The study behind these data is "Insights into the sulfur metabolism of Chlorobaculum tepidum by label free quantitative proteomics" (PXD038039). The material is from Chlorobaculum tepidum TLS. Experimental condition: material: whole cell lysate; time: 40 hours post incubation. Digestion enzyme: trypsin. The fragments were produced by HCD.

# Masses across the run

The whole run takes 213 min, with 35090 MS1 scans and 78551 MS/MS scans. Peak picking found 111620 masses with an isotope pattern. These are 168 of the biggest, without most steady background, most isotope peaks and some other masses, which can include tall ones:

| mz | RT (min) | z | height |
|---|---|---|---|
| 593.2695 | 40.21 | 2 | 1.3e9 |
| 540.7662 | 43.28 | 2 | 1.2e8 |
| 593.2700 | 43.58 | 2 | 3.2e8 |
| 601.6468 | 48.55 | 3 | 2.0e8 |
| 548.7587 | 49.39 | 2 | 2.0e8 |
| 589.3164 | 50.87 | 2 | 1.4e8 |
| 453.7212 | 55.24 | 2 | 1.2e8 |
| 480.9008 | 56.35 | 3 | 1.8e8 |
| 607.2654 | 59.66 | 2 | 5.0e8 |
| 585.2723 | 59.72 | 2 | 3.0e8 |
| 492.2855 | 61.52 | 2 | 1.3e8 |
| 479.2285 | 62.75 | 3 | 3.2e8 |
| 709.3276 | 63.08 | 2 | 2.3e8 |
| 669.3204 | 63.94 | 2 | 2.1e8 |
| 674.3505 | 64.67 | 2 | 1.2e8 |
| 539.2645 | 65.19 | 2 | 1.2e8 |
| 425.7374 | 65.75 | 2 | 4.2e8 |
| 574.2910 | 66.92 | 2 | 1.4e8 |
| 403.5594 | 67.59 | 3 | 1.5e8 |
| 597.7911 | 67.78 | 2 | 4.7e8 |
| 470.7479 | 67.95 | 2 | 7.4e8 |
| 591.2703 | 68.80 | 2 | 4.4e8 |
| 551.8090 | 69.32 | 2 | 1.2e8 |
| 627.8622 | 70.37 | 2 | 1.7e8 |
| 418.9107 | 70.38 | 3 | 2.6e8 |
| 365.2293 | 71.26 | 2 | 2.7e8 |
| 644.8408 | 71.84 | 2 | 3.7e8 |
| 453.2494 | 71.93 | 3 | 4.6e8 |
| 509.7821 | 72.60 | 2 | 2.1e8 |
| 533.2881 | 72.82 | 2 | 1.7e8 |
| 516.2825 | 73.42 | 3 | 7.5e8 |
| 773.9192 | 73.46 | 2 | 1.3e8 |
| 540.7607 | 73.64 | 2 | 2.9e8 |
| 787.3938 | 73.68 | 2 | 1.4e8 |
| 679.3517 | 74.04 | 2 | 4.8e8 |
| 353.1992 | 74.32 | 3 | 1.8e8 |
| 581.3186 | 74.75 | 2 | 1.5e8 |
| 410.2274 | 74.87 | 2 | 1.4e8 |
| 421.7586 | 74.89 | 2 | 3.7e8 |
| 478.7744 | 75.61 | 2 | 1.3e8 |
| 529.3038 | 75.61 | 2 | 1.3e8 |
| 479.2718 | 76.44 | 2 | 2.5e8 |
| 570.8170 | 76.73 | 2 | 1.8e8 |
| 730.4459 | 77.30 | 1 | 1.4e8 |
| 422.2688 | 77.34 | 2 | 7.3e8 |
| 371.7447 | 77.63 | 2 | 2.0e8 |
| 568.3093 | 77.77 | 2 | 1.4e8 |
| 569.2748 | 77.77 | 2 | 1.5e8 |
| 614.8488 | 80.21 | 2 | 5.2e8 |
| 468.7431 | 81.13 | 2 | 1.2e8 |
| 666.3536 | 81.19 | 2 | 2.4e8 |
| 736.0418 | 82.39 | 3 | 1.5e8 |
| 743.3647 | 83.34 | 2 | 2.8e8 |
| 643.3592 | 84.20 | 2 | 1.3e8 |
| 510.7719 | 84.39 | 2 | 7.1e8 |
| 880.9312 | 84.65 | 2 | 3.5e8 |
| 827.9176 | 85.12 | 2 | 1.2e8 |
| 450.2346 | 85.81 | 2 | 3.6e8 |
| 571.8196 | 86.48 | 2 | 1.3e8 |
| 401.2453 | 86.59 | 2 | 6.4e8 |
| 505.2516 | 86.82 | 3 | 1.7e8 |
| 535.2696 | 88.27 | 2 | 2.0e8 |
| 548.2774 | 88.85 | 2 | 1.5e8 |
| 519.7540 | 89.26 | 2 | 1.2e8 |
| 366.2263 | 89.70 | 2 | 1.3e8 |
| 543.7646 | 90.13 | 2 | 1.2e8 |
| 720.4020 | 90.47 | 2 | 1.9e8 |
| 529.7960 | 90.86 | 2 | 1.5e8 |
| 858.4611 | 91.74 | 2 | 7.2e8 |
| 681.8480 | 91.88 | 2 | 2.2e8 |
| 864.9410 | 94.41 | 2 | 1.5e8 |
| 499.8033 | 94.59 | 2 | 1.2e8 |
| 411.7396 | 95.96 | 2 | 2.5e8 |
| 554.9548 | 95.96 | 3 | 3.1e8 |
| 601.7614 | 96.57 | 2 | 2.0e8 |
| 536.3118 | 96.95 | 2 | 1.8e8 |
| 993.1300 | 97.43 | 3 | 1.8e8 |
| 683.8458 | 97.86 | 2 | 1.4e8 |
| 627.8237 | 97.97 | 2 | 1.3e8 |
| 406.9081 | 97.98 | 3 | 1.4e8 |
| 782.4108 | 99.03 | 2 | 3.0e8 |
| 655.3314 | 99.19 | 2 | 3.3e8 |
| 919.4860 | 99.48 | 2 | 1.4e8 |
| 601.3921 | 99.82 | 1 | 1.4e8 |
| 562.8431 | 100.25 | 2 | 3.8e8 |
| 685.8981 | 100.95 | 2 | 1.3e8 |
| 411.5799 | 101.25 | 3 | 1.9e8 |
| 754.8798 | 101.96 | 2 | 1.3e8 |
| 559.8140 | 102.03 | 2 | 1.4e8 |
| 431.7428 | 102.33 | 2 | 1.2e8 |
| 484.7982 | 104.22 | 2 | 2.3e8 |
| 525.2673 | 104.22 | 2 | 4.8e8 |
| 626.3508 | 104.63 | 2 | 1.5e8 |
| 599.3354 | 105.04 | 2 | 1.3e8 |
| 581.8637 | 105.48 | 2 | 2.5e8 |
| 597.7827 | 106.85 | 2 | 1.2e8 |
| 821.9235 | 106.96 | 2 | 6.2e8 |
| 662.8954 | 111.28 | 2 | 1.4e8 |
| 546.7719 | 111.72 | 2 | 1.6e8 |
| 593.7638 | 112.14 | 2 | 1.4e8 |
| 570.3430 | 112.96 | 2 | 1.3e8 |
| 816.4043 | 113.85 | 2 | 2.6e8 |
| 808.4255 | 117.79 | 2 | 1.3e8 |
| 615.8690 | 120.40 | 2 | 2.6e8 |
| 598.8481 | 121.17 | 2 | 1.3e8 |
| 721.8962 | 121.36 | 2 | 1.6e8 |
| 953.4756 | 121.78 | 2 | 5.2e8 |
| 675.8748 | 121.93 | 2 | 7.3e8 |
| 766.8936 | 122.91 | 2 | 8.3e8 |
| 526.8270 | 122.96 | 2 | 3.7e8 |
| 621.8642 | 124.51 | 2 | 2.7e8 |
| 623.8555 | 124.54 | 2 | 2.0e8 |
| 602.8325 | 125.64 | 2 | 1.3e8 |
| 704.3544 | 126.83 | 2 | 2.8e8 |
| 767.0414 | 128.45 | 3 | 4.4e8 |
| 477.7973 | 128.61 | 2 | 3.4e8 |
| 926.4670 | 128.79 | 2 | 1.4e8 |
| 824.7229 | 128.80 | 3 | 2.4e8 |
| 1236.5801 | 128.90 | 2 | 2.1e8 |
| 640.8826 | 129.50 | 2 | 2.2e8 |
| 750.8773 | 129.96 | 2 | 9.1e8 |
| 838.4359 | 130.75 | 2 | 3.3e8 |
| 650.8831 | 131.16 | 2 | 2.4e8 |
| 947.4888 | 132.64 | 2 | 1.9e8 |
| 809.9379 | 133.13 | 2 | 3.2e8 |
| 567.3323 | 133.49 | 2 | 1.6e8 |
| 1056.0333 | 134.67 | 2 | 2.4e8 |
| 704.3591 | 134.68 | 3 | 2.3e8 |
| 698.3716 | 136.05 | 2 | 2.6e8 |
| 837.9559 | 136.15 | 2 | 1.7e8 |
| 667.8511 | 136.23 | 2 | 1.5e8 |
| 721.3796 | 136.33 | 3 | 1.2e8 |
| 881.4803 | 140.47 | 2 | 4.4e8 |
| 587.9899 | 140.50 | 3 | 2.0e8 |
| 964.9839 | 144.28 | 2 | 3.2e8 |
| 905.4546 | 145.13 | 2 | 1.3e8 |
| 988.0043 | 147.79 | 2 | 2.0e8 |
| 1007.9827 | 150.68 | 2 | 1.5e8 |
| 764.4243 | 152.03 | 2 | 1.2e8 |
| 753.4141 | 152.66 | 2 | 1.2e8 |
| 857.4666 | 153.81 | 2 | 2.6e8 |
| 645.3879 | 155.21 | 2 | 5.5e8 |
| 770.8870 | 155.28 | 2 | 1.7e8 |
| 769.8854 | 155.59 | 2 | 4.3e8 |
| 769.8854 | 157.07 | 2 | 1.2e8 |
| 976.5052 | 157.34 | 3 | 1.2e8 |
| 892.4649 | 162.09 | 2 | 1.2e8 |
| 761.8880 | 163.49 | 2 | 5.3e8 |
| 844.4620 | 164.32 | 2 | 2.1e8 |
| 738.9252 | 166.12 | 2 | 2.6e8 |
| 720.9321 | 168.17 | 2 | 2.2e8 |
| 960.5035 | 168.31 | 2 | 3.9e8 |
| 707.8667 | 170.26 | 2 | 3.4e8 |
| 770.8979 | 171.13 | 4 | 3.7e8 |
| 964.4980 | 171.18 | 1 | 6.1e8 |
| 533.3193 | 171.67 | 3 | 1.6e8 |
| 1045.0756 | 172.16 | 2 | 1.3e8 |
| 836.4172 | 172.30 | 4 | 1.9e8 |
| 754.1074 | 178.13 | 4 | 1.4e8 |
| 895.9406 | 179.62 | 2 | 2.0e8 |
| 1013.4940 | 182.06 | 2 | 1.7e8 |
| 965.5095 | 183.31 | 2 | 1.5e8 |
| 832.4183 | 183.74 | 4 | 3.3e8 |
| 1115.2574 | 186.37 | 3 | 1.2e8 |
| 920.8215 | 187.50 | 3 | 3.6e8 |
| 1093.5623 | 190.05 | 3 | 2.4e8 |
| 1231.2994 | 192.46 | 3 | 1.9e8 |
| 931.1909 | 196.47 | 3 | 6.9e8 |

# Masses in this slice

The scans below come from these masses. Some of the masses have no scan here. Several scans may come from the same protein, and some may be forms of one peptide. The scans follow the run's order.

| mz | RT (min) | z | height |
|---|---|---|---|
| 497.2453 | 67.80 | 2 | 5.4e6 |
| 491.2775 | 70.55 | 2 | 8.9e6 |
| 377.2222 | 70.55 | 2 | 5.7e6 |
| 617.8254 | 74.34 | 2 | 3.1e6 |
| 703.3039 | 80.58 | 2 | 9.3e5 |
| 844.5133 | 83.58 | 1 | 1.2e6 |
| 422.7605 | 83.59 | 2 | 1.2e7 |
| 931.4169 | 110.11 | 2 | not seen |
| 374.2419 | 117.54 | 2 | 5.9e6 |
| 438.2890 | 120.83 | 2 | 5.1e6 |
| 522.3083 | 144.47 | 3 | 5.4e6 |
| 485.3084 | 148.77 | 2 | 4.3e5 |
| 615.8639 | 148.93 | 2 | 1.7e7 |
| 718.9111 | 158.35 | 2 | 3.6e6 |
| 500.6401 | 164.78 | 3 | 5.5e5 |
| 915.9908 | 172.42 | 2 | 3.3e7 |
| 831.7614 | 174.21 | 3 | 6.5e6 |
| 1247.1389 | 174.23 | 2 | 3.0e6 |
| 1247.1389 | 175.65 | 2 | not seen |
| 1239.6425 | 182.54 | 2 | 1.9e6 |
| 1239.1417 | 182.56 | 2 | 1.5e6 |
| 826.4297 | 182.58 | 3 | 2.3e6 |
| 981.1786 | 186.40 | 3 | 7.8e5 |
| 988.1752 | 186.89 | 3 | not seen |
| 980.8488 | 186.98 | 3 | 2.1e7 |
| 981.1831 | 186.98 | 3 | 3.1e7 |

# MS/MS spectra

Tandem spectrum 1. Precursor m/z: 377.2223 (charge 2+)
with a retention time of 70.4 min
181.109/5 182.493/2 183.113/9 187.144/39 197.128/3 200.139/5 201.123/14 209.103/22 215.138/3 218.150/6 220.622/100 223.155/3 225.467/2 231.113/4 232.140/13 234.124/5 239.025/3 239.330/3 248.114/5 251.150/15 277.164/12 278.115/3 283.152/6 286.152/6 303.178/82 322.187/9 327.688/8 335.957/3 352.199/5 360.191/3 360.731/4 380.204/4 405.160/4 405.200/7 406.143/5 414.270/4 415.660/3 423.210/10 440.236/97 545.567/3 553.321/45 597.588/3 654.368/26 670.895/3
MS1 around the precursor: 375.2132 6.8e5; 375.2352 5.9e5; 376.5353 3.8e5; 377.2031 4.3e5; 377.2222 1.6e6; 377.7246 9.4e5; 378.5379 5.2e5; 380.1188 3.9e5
Best candidate: VTIHAGR
Conf.: 99%
Source protein: Shikimate dehydrogenase (NADP(+)) (aroE, Q8KBH8)
What each peak is: 181.109 (internal HA-28) | 183.113 (b2-18) | 187.144 (internal TI-28) | 197.128 (internal TI-18) | 201.123 (b2) | 209.103 (internal HA) | 215.138 (internal TI) | 220.622 (y4^2+) | 223.155 (internal IH-28) | 232.140 (y2) | 251.150 (internal IH) | 277.164 (y5^2+) | 286.152 (y3-17) | 303.178 (y3) | 322.187 (internal IHA) | 327.688 (y6^2+) | 352.199 (internal TIH) | 423.210 (y4-17) | 440.236 (y4) | 553.321 (y5) | 654.368 (y6)

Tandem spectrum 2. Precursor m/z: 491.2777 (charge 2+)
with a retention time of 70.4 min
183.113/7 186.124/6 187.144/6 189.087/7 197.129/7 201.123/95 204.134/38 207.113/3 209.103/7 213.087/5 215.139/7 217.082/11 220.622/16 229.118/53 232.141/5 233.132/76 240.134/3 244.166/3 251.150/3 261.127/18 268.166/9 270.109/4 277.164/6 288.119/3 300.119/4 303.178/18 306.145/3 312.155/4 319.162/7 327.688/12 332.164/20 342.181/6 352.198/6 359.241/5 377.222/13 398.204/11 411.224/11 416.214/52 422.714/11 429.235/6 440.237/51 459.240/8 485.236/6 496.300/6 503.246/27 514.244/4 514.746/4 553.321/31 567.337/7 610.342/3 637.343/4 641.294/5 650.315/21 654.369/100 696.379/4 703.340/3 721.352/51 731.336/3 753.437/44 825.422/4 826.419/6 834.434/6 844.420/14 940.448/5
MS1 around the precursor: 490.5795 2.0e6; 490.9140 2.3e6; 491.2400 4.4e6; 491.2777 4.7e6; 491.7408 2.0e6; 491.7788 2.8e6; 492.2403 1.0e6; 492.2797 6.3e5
Against scan 1, this peptide measures about 228.11 Da heavier. The two peak together, so the shorter may have broken off the longer in the ion source. The peaks in common include that scan's y2, y3, y4, y4^2+, y5, y5^2+, y6 and y6^2+. Shifted by that mass: that scan's b2 to 429.235 (b4 here).
Best candidate: DLVTIHAGR
Conf.: 99%
Source protein: Shikimate dehydrogenase (NADP(+)) (aroE, Q8KBH8)
What each peak is: 187.144 (internal TI-28) | 197.129 (internal TI-18) | 201.123 (a2) | 209.103 (internal HA) | 215.139 (internal TI) | 220.622 (y4^2+) | 229.118 (b2) | 232.141 (y2) | 251.150 (internal IH) | 277.164 (y5^2+) | 303.178 (y3) | 327.688 (y6^2+) | 352.198 (internal TIH) | 377.222 (y7^2+) | 411.224 (b4-18) | 429.235 (b4) | 440.237 (y4) | 553.321 (y5) | 637.343 (y6-17) | 654.369 (y6) | 753.437 (y7)
Likely co-fragmented peptide: M[Oxidation]IAFSPDGK, charge 2, m/z 491.24; its peaks: 204.134 (y2) | 261.127 (b2) | 319.162 (y3) | 332.164 (b3) | 416.214 (y4) | 503.246 (y5) | 650.315 (y6) | 721.352 (y7) | 834.434 (y8)

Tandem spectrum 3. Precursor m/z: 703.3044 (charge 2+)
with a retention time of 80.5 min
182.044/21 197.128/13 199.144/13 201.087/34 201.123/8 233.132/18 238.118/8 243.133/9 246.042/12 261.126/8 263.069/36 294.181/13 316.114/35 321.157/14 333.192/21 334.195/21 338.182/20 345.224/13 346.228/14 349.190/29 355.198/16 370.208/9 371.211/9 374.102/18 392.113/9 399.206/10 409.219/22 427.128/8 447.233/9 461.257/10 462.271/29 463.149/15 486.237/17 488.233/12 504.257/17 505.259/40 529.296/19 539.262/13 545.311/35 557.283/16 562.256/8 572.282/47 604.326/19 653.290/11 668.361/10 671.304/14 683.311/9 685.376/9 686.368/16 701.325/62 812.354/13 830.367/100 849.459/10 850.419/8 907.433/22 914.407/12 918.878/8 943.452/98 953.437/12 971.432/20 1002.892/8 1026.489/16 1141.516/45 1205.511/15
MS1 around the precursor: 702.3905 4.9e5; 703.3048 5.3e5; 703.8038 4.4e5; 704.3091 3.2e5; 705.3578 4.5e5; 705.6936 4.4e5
Best candidate: AEDM[Oxidation]LEEYAYR
Conf.: 90%
Source protein: Shikimate dehydrogenase (NADP(+)) (aroE, Q8KBH8)
What each peak is: 201.087 (b2) | 316.114 (b3) | 321.157 (y2-17) | 338.182 (y2) | 374.102 (internal EDM[Oxidation]-18) | 392.113 (internal EDM[Oxidation]) | 409.219 (y3) | 463.149 (b4) | 572.282 (y4) | 671.304 (prec-64^2+) | 683.311 (y5-18) | 701.325 (y5) | 812.354 (y6-18) | 830.367 (y6) | 943.452 (y7) | 1026.489 (y8-64) | 1141.516 (y9-64) | 1205.511 (y9)

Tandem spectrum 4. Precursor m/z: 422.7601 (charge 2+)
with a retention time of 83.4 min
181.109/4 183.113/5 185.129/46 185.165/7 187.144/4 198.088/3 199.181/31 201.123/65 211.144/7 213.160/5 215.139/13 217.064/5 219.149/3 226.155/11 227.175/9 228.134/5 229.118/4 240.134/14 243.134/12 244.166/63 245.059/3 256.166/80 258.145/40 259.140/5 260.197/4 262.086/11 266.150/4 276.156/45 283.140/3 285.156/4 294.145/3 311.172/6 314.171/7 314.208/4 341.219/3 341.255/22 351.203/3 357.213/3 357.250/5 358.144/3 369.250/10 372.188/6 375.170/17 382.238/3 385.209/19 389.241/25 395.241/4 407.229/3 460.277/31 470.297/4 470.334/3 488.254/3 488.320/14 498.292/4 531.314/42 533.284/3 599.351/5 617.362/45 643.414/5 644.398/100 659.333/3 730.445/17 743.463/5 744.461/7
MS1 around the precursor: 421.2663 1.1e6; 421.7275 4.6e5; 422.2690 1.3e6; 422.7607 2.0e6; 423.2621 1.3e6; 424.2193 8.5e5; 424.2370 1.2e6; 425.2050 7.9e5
Best candidate: TVLAAIEK
Conf.: 99%
Source protein: Shikimate dehydrogenase (NADP(+)) (aroE, Q8KBH8)
What each peak is: 183.113 (b2-18) | 201.123 (b2) | 256.166 (internal LAA) | 258.145 (y2-18) | 276.156 (y2) | 314.171 (internal AIE) | 314.208 (b3) | 369.250 (internal LAAI) | 385.209 (internal AAIE) | 389.241 (y3) | 460.277 (y4) | 531.314 (y5) | 644.398 (y6) | 743.463 (y7)

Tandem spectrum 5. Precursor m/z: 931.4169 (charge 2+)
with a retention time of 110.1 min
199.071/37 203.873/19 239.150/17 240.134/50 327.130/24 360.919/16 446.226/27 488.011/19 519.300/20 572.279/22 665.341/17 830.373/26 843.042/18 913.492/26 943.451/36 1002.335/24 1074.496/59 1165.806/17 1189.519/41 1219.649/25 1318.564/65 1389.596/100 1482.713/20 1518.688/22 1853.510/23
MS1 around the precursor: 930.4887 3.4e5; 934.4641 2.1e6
Relative to scan 3, the neutral mass is about 456.23 Da heavier. Recurring here: that scan's y4, y6 and y7.
Best candidate: DTQKAEDMLEEYAYR
Conf.: 99%
Source protein: Shikimate dehydrogenase (NADP(+)) (aroE, Q8KBH8)
What each peak is: 199.071 (b2-18) | 327.130 (b3-18) | 572.279 (y4) | 830.373 (y6) | 943.451 (y7) | 1074.496 (y8) | 1189.519 (y9) | 1318.564 (y10) | 1389.596 (y11)

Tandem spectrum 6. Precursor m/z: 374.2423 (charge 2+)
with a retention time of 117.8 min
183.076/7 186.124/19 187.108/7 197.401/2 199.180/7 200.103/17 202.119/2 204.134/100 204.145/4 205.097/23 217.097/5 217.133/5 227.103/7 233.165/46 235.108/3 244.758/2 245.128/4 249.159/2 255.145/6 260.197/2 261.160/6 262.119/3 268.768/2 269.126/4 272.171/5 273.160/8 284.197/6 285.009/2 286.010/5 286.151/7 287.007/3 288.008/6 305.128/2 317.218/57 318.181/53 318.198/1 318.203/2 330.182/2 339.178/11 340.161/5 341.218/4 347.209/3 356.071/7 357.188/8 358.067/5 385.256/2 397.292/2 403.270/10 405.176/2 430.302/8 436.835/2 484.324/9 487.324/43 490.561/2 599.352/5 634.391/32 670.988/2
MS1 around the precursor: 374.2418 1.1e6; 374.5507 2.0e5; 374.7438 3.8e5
Best candidate: IFGLIGK
Conf.: 99%
Source protein: Shikimate dehydrogenase (NADP(+)) (aroE, Q8KBH8)
What each peak is: 186.124 (y2-18) | 187.108 (y2-17) | 204.134 (y2) | 205.097 (internal FG) | 233.165 (a2) | 261.160 (b2) | 284.197 (internal GLI) | 317.218 (y3) | 318.181 (b3) | 341.218 (internal GLIG) | 430.302 (y4) | 487.324 (y5) | 634.391 (y6)

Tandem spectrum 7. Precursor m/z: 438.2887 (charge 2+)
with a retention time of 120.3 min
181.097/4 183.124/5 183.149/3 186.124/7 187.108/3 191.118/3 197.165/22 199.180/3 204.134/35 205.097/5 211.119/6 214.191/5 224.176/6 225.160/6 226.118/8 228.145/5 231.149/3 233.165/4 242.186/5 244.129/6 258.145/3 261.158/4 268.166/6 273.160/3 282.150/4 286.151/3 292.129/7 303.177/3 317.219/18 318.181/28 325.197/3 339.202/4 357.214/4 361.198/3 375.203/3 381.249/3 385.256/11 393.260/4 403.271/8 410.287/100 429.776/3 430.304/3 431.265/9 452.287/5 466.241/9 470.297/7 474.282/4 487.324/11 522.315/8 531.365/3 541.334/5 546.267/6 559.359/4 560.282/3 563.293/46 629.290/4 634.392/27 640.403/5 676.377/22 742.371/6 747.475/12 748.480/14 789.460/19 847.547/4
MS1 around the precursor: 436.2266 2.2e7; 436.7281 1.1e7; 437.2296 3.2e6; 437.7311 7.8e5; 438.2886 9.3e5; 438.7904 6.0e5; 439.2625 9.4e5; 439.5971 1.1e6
Against scan 6, this peptide measures about 128.09 Da heavier. Shared peaks include that scan's y2, y3, y4, y5 and y6.
Best candidate: KIFGLIGK
Conf.: 99%
Source protein: Shikimate dehydrogenase (NADP(+)) (aroE, Q8KBH8)
What each peak is: 186.124 (y2-18) | 187.108 (y2-17) | 204.134 (y2) | 214.191 (a2) | 224.176 (b2-18) | 225.160 (b2-17) | 242.186 (b2) | 317.219 (y3) | 318.181 (internal IFG) | 429.776 (prec-17^2+) | 430.304 (y4) | 431.265 (internal IFGL) | 470.297 (y5-17) | 487.324 (y5) | 531.365 (a5) | 559.359 (b5) | 634.392 (y6) | 747.475 (y7)
Likely co-fragmented peptide: VALDKLLPYQR, charge 3, m/z 439.26; its peaks: 303.177 (y2) | 466.241 (y3) | 563.293 (y4) | 640.403 (b6) | 676.377 (y5) | 789.460 (y6)

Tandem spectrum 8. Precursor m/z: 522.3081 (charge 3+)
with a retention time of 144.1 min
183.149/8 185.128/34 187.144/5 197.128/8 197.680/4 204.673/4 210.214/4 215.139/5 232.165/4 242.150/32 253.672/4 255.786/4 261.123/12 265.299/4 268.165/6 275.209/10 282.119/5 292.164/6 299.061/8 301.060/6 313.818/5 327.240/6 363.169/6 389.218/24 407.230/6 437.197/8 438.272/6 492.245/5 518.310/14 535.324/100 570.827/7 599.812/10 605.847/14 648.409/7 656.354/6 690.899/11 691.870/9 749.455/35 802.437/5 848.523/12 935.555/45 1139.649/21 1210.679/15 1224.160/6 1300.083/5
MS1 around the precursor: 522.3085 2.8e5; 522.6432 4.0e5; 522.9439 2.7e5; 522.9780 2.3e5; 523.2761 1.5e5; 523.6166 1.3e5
Best candidate: ALGIAGFSVTIPYKK
Conf.: 99%
Source protein: Shikimate dehydrogenase (NADP(+)) (aroE, Q8KBH8)
What each peak is: 185.128 (b2) | 187.144 (internal TI-28) | 197.128 (internal TI-18) | 215.139 (internal TI) | 242.150 (b3) | 261.123 (internal PY) | 268.165 (y4^2+) | 275.209 (y2) | 292.164 (internal YK) | 363.169 (internal AGFS) | 389.218 (internal PYK) | 438.272 (y3) | 535.324 (y4) | 605.847 (y11^2+) | 648.409 (y5) | 690.899 (y13^2+) | 749.455 (y6) | 848.523 (y7) | 935.555 (y8) | 1139.649 (y10) | 1210.679 (y11)

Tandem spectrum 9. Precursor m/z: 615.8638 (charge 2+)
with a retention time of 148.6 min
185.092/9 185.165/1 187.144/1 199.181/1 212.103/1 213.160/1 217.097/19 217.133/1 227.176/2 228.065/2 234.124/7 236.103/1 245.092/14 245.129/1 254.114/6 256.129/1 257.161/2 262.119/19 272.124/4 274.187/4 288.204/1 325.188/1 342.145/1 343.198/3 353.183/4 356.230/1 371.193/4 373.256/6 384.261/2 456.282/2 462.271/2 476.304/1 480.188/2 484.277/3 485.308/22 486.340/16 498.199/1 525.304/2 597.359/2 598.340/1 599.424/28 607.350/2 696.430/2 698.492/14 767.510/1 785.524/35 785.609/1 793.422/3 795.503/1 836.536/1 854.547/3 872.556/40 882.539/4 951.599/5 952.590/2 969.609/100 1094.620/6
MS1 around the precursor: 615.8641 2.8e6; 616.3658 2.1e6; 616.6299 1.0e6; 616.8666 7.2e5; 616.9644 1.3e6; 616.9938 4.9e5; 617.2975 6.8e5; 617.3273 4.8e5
Best candidate: FNPSSVLLVVR
Conf.: 99%
Source protein: Shikimate dehydrogenase (NADP(+)) (aroE, Q8KBH8)
What each peak is: 185.092 (internal PS) | 185.165 (internal VL-28) | 199.181 (internal LL-28) | 212.103 (internal NP) | 213.160 (internal VL) | 227.176 (internal LL) | 234.124 (a2) | 245.092 (b2-17) | 254.114 (internal PSS-18) | 257.161 (y2-17) | 262.119 (b2) | 272.124 (internal PSS) | 274.187 (y2) | 342.145 (b3-17) | 356.230 (y3-17) | 371.193 (internal PSSV) | 373.256 (y3) | 384.261 (y7-18^2+) | 476.304 (y9-18^2+) | 484.277 (internal PSSVL) | 485.308 (y9^2+) | 486.340 (y4) | 597.359 (internal PSSVLL) | 599.424 (y5) | 607.350 (prec-17^2+) | 698.492 (y6) | 767.510 (y7-18) | 785.524 (y7) | 854.547 (y8-18) | 872.556 (y8) | 951.599 (y9-18) | 952.590 (y9-17) | 969.609 (y9)

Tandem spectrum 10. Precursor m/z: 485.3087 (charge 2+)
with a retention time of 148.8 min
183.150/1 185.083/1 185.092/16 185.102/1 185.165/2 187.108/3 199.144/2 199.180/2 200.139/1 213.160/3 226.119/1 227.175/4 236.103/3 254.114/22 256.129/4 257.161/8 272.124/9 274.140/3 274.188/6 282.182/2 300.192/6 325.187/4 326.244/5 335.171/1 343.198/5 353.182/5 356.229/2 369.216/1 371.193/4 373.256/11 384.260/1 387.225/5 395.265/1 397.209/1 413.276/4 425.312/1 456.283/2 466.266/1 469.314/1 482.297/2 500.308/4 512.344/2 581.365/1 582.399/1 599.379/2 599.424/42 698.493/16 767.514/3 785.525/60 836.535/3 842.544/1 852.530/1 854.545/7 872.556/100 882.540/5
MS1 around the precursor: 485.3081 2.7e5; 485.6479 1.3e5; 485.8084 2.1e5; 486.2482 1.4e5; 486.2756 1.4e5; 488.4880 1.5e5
Relative to scan 9, the neutral mass is about 261.11 Da lighter. The peaks in common include scan 9's y2, y3, y5, y6, y7 and y8.
Best candidate: PSSVLLVVR
Conf.: 99%
Source protein: Shikimate dehydrogenase (NADP(+)) (aroE, Q8KBH8)
What each peak is: 185.092 (b2) | 185.165 (internal VL-28) | 187.108 (internal SV) | 199.144 (internal VV) | 199.180 (internal LL-28) | 213.160 (internal VL) | 227.175 (internal LL) | 254.114 (b3-18) | 256.129 (internal SSV-18) | 257.161 (y2-17) | 272.124 (b3) | 274.140 (internal SSV) | 274.188 (y2) | 282.182 (internal SVL-18) | 300.192 (internal SVL) | 326.244 (internal VLL) | 343.198 (a4) | 353.182 (b4-18) | 356.229 (y3-17) | 371.193 (b4) | 373.256 (y3) | 384.260 (y7-18^2+) | 387.225 (internal SSVL) | 413.276 (internal SVLL) | 425.312 (internal VLLV) | 466.266 (b5-18) | 469.314 (y4-17) | 582.399 (y5-17) | 599.424 (y5) | 698.493 (y6) | 767.514 (y7-18) | 785.525 (y7) | 854.545 (y8-18) | 872.556 (y8)

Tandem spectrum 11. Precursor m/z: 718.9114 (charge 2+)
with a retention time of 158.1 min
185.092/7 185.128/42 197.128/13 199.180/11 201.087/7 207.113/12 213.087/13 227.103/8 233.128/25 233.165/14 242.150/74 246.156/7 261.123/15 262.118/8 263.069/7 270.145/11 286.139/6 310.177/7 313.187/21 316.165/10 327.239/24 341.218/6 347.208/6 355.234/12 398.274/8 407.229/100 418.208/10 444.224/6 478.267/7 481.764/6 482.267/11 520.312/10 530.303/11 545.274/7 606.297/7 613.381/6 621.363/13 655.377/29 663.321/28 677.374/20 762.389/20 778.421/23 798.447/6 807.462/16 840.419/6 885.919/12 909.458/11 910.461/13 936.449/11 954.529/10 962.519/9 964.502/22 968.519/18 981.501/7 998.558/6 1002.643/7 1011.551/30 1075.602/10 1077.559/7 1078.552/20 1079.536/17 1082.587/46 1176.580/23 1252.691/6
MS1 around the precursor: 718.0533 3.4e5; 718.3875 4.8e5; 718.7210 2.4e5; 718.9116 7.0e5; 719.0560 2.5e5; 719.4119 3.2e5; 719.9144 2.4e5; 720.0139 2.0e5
Relative to scan 8, this peptide measures about 128.09 Da lighter. Recurring here: scan 8's b2 and b3. Shifted by that mass: that scan's y3 to 310.177 (y2 here), y4 to 407.229 (y3 here), y5 to 520.312 (y4 here), y6 to 621.363 (y5 here), y8 to 807.462 (y7 here).
Best candidate: ALGIAGFSVTIPYK
Conf.: 99%
Source protein: Shikimate dehydrogenase (NADP(+)) (aroE, Q8KBH8)
What each peak is: 185.128 (b2) | 242.150 (b3) | 310.177 (y2) | 327.239 (a4) | 355.234 (b4) | 407.229 (y3) | 520.312 (y4) | 621.363 (y5) | 798.447 (b9-18) | 807.462 (y7) | 954.529 (y8) | 1011.551 (y9) | 1082.587 (y10) | 1252.691 (y12)
Likely co-fragmented peptide: IINIHHSFLPAFVGGNPYR, charge 3, m/z 718.05; its peaks: 341.218 (b3) | 606.297 (y5) | 663.321 (y6) | 762.389 (y7) | 909.458 (y8) | 962.519 (b8) | 1075.602 (b9)

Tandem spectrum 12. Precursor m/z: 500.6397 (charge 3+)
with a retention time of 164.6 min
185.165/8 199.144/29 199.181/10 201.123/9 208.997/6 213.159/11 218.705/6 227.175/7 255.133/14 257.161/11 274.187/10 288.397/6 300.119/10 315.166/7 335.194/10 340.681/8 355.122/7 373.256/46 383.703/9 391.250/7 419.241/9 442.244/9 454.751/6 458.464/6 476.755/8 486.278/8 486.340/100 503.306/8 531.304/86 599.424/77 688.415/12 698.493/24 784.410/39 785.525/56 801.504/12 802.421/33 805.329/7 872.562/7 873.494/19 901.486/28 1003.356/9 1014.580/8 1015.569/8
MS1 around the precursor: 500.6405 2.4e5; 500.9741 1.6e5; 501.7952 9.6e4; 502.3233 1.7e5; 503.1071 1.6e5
Against scan 9, this peptide measures about 269.18 Da heavier. Recurring here: that scan's y2, y3, y4, y5, y6, y7 and y8. Shifted by that mass: scan 9's b2 to 531.304 (b4 here).
Best candidate: LRFNPSSVLLVVR
Conf.: 99%
Source protein: Shikimate dehydrogenase (NADP(+)) (aroE, Q8KBH8)
What each peak is: 185.165 (internal VL-28) | 199.144 (internal VV) | 199.181 (internal LL-28) | 213.159 (internal VL) | 227.175 (internal LL) | 257.161 (y2-17) | 274.187 (y2) | 373.256 (y3) | 442.244 (b8-18^2+) | 486.340 (y4) | 503.306 (a4) | 531.304 (b4) | 599.424 (y5) | 698.493 (y6) | 784.410 (b7-18) | 785.525 (y7) | 802.421 (b7) | 872.562 (y8) | 873.494 (a8) | 901.486 (b8) | 1014.580 (b9)

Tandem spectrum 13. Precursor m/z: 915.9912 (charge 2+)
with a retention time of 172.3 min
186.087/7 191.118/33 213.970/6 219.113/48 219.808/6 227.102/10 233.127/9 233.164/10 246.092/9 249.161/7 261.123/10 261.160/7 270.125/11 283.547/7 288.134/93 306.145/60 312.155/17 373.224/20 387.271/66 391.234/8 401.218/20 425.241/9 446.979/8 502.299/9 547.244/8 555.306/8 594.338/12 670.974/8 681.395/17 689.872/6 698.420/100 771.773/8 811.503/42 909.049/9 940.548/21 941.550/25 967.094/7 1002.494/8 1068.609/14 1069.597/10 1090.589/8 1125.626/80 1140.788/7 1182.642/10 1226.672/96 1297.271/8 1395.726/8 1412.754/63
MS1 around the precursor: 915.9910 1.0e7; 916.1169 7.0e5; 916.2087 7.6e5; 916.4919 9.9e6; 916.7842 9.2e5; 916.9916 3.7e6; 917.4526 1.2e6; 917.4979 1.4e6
Best candidate: AFSIWTGQELPVDLVR
Conf.: 99%
Source protein: Shikimate dehydrogenase (NADP(+)) (aroE, Q8KBH8)
What each peak is: 186.087 (internal GQ) | 191.118 (a2) | 219.113 (b2) | 288.134 (b3-18) | 306.145 (b3) | 312.155 (internal PVD) | 387.271 (y3) | 401.218 (b4-18) | 425.241 (internal LPVD) | 502.299 (y4) | 681.395 (y6-17) | 698.420 (y6) | 811.503 (y7) | 940.548 (y8) | 1068.609 (y9) | 1125.626 (y10) | 1226.672 (y11) | 1395.726 (y12-17) | 1412.754 (y12)

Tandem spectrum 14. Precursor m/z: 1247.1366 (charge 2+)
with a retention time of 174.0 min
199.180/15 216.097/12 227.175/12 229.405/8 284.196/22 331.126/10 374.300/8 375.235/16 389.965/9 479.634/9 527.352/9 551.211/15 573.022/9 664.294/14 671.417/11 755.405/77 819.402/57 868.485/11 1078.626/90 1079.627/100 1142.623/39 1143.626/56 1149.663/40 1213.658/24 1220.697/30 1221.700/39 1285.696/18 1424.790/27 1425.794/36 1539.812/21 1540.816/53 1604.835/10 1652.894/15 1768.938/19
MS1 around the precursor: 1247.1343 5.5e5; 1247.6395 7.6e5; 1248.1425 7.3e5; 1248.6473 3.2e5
Best candidate: LLGYNTDIDGFAAPLLPM[Oxidation]AESIR
Conf.: 90%
Source protein: Shikimate dehydrogenase (NADP(+)) (aroE, Q8KBH8)
What each peak is: 199.180 (a2) | 227.175 (b2) | 284.196 (b3) | 375.235 (y3) | 755.405 (y7-64) | 819.402 (y7) | 868.485 (y8-64) | 1078.626 (y10-64) | 1079.627 (y10-64 13C) | 1142.623 (y10) | 1143.626 (y10 13C) | 1149.663 (y11-64) | 1213.658 (y11) | 1220.697 (y12-64) | 1221.700 (y12-64 13C) | 1424.790 (y14-64) | 1425.794 (y14-64 13C) | 1539.812 (y15-64) | 1652.894 (y16-64)

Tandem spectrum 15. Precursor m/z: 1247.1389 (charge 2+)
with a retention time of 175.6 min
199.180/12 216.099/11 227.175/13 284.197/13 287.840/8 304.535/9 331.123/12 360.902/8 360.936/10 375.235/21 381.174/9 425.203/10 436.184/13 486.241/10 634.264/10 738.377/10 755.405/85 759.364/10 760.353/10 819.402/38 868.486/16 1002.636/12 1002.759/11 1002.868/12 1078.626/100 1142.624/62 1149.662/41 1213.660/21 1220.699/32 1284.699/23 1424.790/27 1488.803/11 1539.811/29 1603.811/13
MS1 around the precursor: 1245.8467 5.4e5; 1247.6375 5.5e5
Same precursor as scan 14, but 2 min later. Shared peaks include that scan's b2, b3, y3, y7, y10 and y11.
Best candidate: LLGYNTDIDGFAAPLLPM[Oxidation]AESIR
Conf.: 90%
Source protein: Shikimate dehydrogenase (NADP(+)) (aroE, Q8KBH8)
What each peak is: 199.180 (a2) | 227.175 (b2) | 284.197 (b3) | 331.123 (internal NTD) | 375.235 (y3) | 436.184 (internal GYNT) | 755.405 (y7-64) | 759.364 (b7-18) | 760.353 (b7-17) | 819.402 (y7) | 868.486 (y8-64) | 1078.626 (y10-64) | 1142.624 (y10) | 1149.662 (y11-64) | 1213.660 (y11) | 1220.699 (y12-64) | 1284.699 (y12) | 1424.790 (y14-64) | 1539.811 (y15-64) | 1603.811 (y15)

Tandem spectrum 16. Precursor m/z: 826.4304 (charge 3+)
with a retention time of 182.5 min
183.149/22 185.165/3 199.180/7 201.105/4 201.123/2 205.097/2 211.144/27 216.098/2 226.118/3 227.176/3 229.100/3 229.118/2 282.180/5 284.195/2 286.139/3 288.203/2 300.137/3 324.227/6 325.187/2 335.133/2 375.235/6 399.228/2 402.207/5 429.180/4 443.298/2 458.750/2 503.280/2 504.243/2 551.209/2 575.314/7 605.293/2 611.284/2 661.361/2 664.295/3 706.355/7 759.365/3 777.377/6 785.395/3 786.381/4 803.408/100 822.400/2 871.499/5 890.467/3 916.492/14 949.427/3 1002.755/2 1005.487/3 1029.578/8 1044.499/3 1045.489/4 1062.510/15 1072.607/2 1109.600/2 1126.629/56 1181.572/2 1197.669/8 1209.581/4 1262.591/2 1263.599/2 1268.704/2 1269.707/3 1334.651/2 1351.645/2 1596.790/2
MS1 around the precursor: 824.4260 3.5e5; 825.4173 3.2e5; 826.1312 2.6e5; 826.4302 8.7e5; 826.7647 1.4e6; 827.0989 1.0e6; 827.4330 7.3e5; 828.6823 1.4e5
Compared with scan 14, this peptide measures about 15.99 Da lighter. The peaks in common include that scan's b2, b3 and y3. Moved by the same mass: that scan's y7 to 803.408, y10 to 1126.629, y11 to 1197.669.
Best candidate: LLGYNTDIDGFAAPLLPMAESIR
Conf.: 99%
Source protein: Shikimate dehydrogenase (NADP(+)) (aroE, Q8KBH8)
What each peak is: 183.149 (internal PL-28) | 199.180 (a2) | 201.105 (internal PM-28) | 201.123 (internal SI) | 205.097 (internal GF) | 211.144 (internal PL) | 216.098 (internal NT) | 227.176 (b2) | 229.100 (internal PM) | 229.118 (internal DI) | 282.180 (internal APL) | 284.195 (b3) | 286.139 (internal IDG) | 288.203 (y2) | 300.137 (internal PMA) | 324.227 (internal PLL) | 335.133 (internal GYN) | 375.235 (y3) | 402.207 (y7^2+) | 429.180 (internal PMAE) | 458.750 (y8^2+) | 575.314 (y5) | 706.355 (y6) | 759.365 (b7-18) | 777.377 (b7) | 785.395 (y7-18) | 786.381 (y7-17) | 803.408 (y7) | 890.467 (b8) | 916.492 (y8) | 1005.487 (b9) | 1029.578 (y9) | 1044.499 (b10-18) | 1045.489 (b10-17) | 1062.510 (b10) | 1109.600 (y10-17) | 1126.629 (y10) | 1197.669 (y11) | 1209.581 (b11) | 1263.599 (b12-17) | 1268.704 (y12) | 1269.707 (y12 13C) | 1351.645 (b13)

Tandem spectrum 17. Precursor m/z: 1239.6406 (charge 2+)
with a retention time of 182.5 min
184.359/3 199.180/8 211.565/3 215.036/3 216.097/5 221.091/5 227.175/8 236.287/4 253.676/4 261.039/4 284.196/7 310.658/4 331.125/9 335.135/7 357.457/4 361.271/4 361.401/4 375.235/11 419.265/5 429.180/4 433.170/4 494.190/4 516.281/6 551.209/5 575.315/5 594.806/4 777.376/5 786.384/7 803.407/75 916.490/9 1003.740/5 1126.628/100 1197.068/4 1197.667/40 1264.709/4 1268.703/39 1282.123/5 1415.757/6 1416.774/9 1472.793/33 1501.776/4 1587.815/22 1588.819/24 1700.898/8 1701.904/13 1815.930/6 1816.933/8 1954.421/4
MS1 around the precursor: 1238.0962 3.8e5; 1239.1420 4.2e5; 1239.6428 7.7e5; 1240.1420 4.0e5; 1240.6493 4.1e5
Best candidate: LLGYNTDIDGFAAPLLPMAESIR isolated at M+1
Conf.: 99%
Source protein: Shikimate dehydrogenase (NADP(+)) (aroE, Q8KBH8)
What each peak is: 199.180 (a2) | 216.097 (internal NT) | 221.091 (internal GY) | 227.175 (b2) | 284.196 (b3) | 331.125 (internal NTD) | 335.135 (internal GYN) | 375.235 (y3) | 429.180 (internal PMAE) | 494.190 (internal YNTD) | 575.315 (y5) | 777.376 (b7) | 786.384 (y7-17) | 803.407 (y7) | 916.490 (y8) | 1126.628 (y10) | 1197.667 (y11) | 1268.703 (y12) | 1472.793 (y14) | 1587.815 (y15) | 1588.819 (y15 13C) | 1700.898 (y16) | 1701.904 (y16 13C) | 1815.930 (y17) | 1816.933 (y17 13C)

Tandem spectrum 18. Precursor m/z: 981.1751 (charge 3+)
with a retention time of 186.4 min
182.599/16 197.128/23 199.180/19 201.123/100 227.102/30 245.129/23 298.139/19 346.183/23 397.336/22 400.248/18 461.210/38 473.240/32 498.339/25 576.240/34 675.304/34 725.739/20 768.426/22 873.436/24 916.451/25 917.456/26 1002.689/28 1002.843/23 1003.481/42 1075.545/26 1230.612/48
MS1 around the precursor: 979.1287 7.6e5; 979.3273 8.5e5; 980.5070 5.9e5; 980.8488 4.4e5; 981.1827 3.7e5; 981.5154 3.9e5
Best candidate: TVVPFLDELSPEALSIGAVNTIVN[Deamidated]DNGR
Conf.: 90%
Source protein: Shikimate dehydrogenase (NADP(+)) (aroE, Q8KBH8)
What each peak is: 197.128 (internal VP) | 201.123 (b2) | 227.102 (internal PE) | 245.129 (internal PF) | 298.139 (internal PEA) | 346.183 (y3) | 461.210 (y4) | 473.240 (internal PFLD) | 576.240 (y5) | 675.304 (y6) | 1003.481 (y9) | 1230.612 (y12)

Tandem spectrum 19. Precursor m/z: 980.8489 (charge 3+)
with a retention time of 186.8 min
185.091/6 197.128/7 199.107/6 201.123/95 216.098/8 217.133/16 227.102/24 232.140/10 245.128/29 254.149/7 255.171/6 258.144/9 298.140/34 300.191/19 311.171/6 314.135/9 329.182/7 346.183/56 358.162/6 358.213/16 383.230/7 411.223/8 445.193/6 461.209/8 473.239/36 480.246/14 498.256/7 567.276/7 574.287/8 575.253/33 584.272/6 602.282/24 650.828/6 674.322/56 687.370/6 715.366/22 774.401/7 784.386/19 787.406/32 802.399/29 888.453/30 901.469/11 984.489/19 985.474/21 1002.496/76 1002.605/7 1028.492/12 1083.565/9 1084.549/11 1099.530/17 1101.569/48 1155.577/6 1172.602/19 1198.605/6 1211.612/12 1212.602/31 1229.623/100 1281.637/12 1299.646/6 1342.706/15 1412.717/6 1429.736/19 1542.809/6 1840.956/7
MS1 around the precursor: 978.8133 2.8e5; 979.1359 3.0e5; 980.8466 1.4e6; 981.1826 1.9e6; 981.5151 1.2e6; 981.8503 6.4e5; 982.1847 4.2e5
Relative to scan 18, the neutral mass is about 0.98 Da lighter. Recurring here: scan 18's b2, y3 and y4. Shifted by that mass: scan 18's y5 to 575.253, y6 to 674.322, y9 to 1002.496, y12 to 1229.623.
Best candidate: TVVPFLDELSPEALSIGAVNTIVNDNGR
Conf.: 99%
Source protein: Shikimate dehydrogenase (NADP(+)) (aroE, Q8KBH8)
What each peak is: 185.091 (internal SP) | 197.128 (internal VP) | 199.107 (internal PE-28) | 201.123 (b2) | 216.098 (internal NT) | 217.133 (internal PF-28) | 227.102 (internal PE) | 232.140 (y2) | 245.128 (internal PF) | 258.144 (internal SIG) | 298.140 (internal PEA) | 300.191 (b3) | 311.171 (internal NTI-18) | 314.135 (internal SPE) | 329.182 (internal NTI) | 346.183 (y3) | 358.162 (internal LDE) | 358.213 (internal PFL) | 411.223 (internal PEAL) | 445.193 (internal DELS) | 461.209 (y4) | 473.239 (internal PFLD) | 498.256 (internal PEALS) | 575.253 (y5) | 602.282 (internal PFLDE) | 674.322 (y6) | 715.366 (y14^2+) | 787.406 (y7) | 888.453 (y8) | 901.469 (b8) | 984.489 (y9-18) | 985.474 (y9-17) | 1002.496 (y9) | 1083.565 (b10-18) | 1155.577 (y11-17) | 1172.602 (y11) | 1211.612 (y12-18) | 1212.602 (y12-17) | 1229.623 (y12) | 1342.706 (y13) | 1412.717 (y14-17) | 1429.736 (y14) | 1542.809 (y15)

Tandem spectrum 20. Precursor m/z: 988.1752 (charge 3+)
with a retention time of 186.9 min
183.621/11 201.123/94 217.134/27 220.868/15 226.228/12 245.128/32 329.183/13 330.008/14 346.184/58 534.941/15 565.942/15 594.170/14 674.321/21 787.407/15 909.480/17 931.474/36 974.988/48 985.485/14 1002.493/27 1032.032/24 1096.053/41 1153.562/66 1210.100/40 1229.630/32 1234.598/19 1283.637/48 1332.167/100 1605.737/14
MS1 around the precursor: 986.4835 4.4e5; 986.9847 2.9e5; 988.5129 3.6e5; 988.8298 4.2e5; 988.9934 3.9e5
Best candidate: TVVPFLDELSPEALSIGAVNTIVNDNGR with a sodium ion in place of a proton (+21.982 Da) (unlocalised)
Conf.: 40%
Source protein: Shikimate dehydrogenase (NADP(+)) (aroE, Q8KBH8), if the peptide is right
What each peak is: 201.123 (b2) | 217.134 (internal PF-28) | 245.128 (internal PF) | 329.183 (internal NTI) | 346.184 (y3) | 674.321 (y6) | 787.407 (y7) | 931.474 (y18^2+) | 974.988 (y19^2+) | 1002.493 (y9) | 1096.053 (y21^2+) | 1153.562 (y22^2+) | 1210.100 (y23^2+) | 1229.630 (y12) | 1283.637 (y24^2+) | 1332.167 (y25^2+)

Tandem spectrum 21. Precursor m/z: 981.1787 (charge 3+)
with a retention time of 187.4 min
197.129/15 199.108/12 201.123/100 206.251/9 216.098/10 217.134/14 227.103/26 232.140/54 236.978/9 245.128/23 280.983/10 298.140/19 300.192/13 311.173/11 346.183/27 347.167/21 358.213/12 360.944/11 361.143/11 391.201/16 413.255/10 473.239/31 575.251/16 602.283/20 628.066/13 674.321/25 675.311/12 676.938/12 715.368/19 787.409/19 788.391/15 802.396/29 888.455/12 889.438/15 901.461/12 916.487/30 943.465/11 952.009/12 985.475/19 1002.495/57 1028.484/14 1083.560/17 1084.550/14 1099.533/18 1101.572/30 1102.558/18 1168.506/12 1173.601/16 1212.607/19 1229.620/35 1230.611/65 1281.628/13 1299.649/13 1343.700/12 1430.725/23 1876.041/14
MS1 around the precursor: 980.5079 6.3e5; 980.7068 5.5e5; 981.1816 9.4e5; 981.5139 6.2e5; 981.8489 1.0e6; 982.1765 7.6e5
Best candidate: unknown

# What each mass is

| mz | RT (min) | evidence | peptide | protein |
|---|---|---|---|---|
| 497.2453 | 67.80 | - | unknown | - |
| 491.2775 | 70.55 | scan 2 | DLVTIHAGR | aroE |
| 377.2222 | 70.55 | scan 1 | VTIHAGR | aroE |
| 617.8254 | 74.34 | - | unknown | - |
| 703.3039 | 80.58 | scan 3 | AEDM[Oxidation]LEEYAYR | aroE |
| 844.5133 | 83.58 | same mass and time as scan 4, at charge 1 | TVLAAIEK | aroE |
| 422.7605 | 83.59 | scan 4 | TVLAAIEK | aroE |
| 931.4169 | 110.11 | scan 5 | DTQKAEDMLEEYAYR | aroE |
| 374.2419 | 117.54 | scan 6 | IFGLIGK | aroE |
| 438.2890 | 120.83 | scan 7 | KIFGLIGK | aroE |
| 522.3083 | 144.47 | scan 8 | ALGIAGFSVTIPYKK | aroE |
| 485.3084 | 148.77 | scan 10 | PSSVLLVVR | aroE |
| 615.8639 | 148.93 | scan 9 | FNPSSVLLVVR | aroE |
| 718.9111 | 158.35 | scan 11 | ALGIAGFSVTIPYK | aroE |
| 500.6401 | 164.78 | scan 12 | LRFNPSSVLLVVR | aroE |
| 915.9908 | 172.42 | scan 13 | AFSIWTGQELPVDLVR | aroE |
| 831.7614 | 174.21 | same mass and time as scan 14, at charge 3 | LLGYNTDIDGFAAPLLPM[Oxidation]AESIR | aroE |
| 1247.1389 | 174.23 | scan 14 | LLGYNTDIDGFAAPLLPM[Oxidation]AESIR | aroE |
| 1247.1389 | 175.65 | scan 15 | LLGYNTDIDGFAAPLLPM[Oxidation]AESIR | aroE |
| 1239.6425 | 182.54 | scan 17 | LLGYNTDIDGFAAPLLPMAESIR isolated at M+1 | aroE |
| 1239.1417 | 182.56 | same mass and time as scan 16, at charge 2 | LLGYNTDIDGFAAPLLPMAESIR | aroE |
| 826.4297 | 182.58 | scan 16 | LLGYNTDIDGFAAPLLPMAESIR | aroE |
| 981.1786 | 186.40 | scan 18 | TVVPFLDELSPEALSIGAVNTIVN[Deamidated]DNGR | aroE |
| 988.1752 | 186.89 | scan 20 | TVVPFLDELSPEALSIGAVNTIVNDNGR + a sodium ion in place of a proton (+21.982 Da) (site open) (only a guess) | aroE, if the peptide is right |
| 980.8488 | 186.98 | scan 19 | TVVPFLDELSPEALSIGAVNTIVNDNGR | aroE |
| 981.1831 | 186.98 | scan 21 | unknown | - |

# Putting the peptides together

- Scans 1, 2, 3, 4, 5, 6, 7, 8, 9, 10, 11, 12, 13, 14, 15, 16, 17, 18 and 19: 15 peptides of Shikimate dehydrogenase (NADP(+)) (aroE, Q8KBH8). These scans cover residues 8-15, 59-124, 146-182, 268-283 and 285-292 of its 295 residues. Scan 20 may belong here too.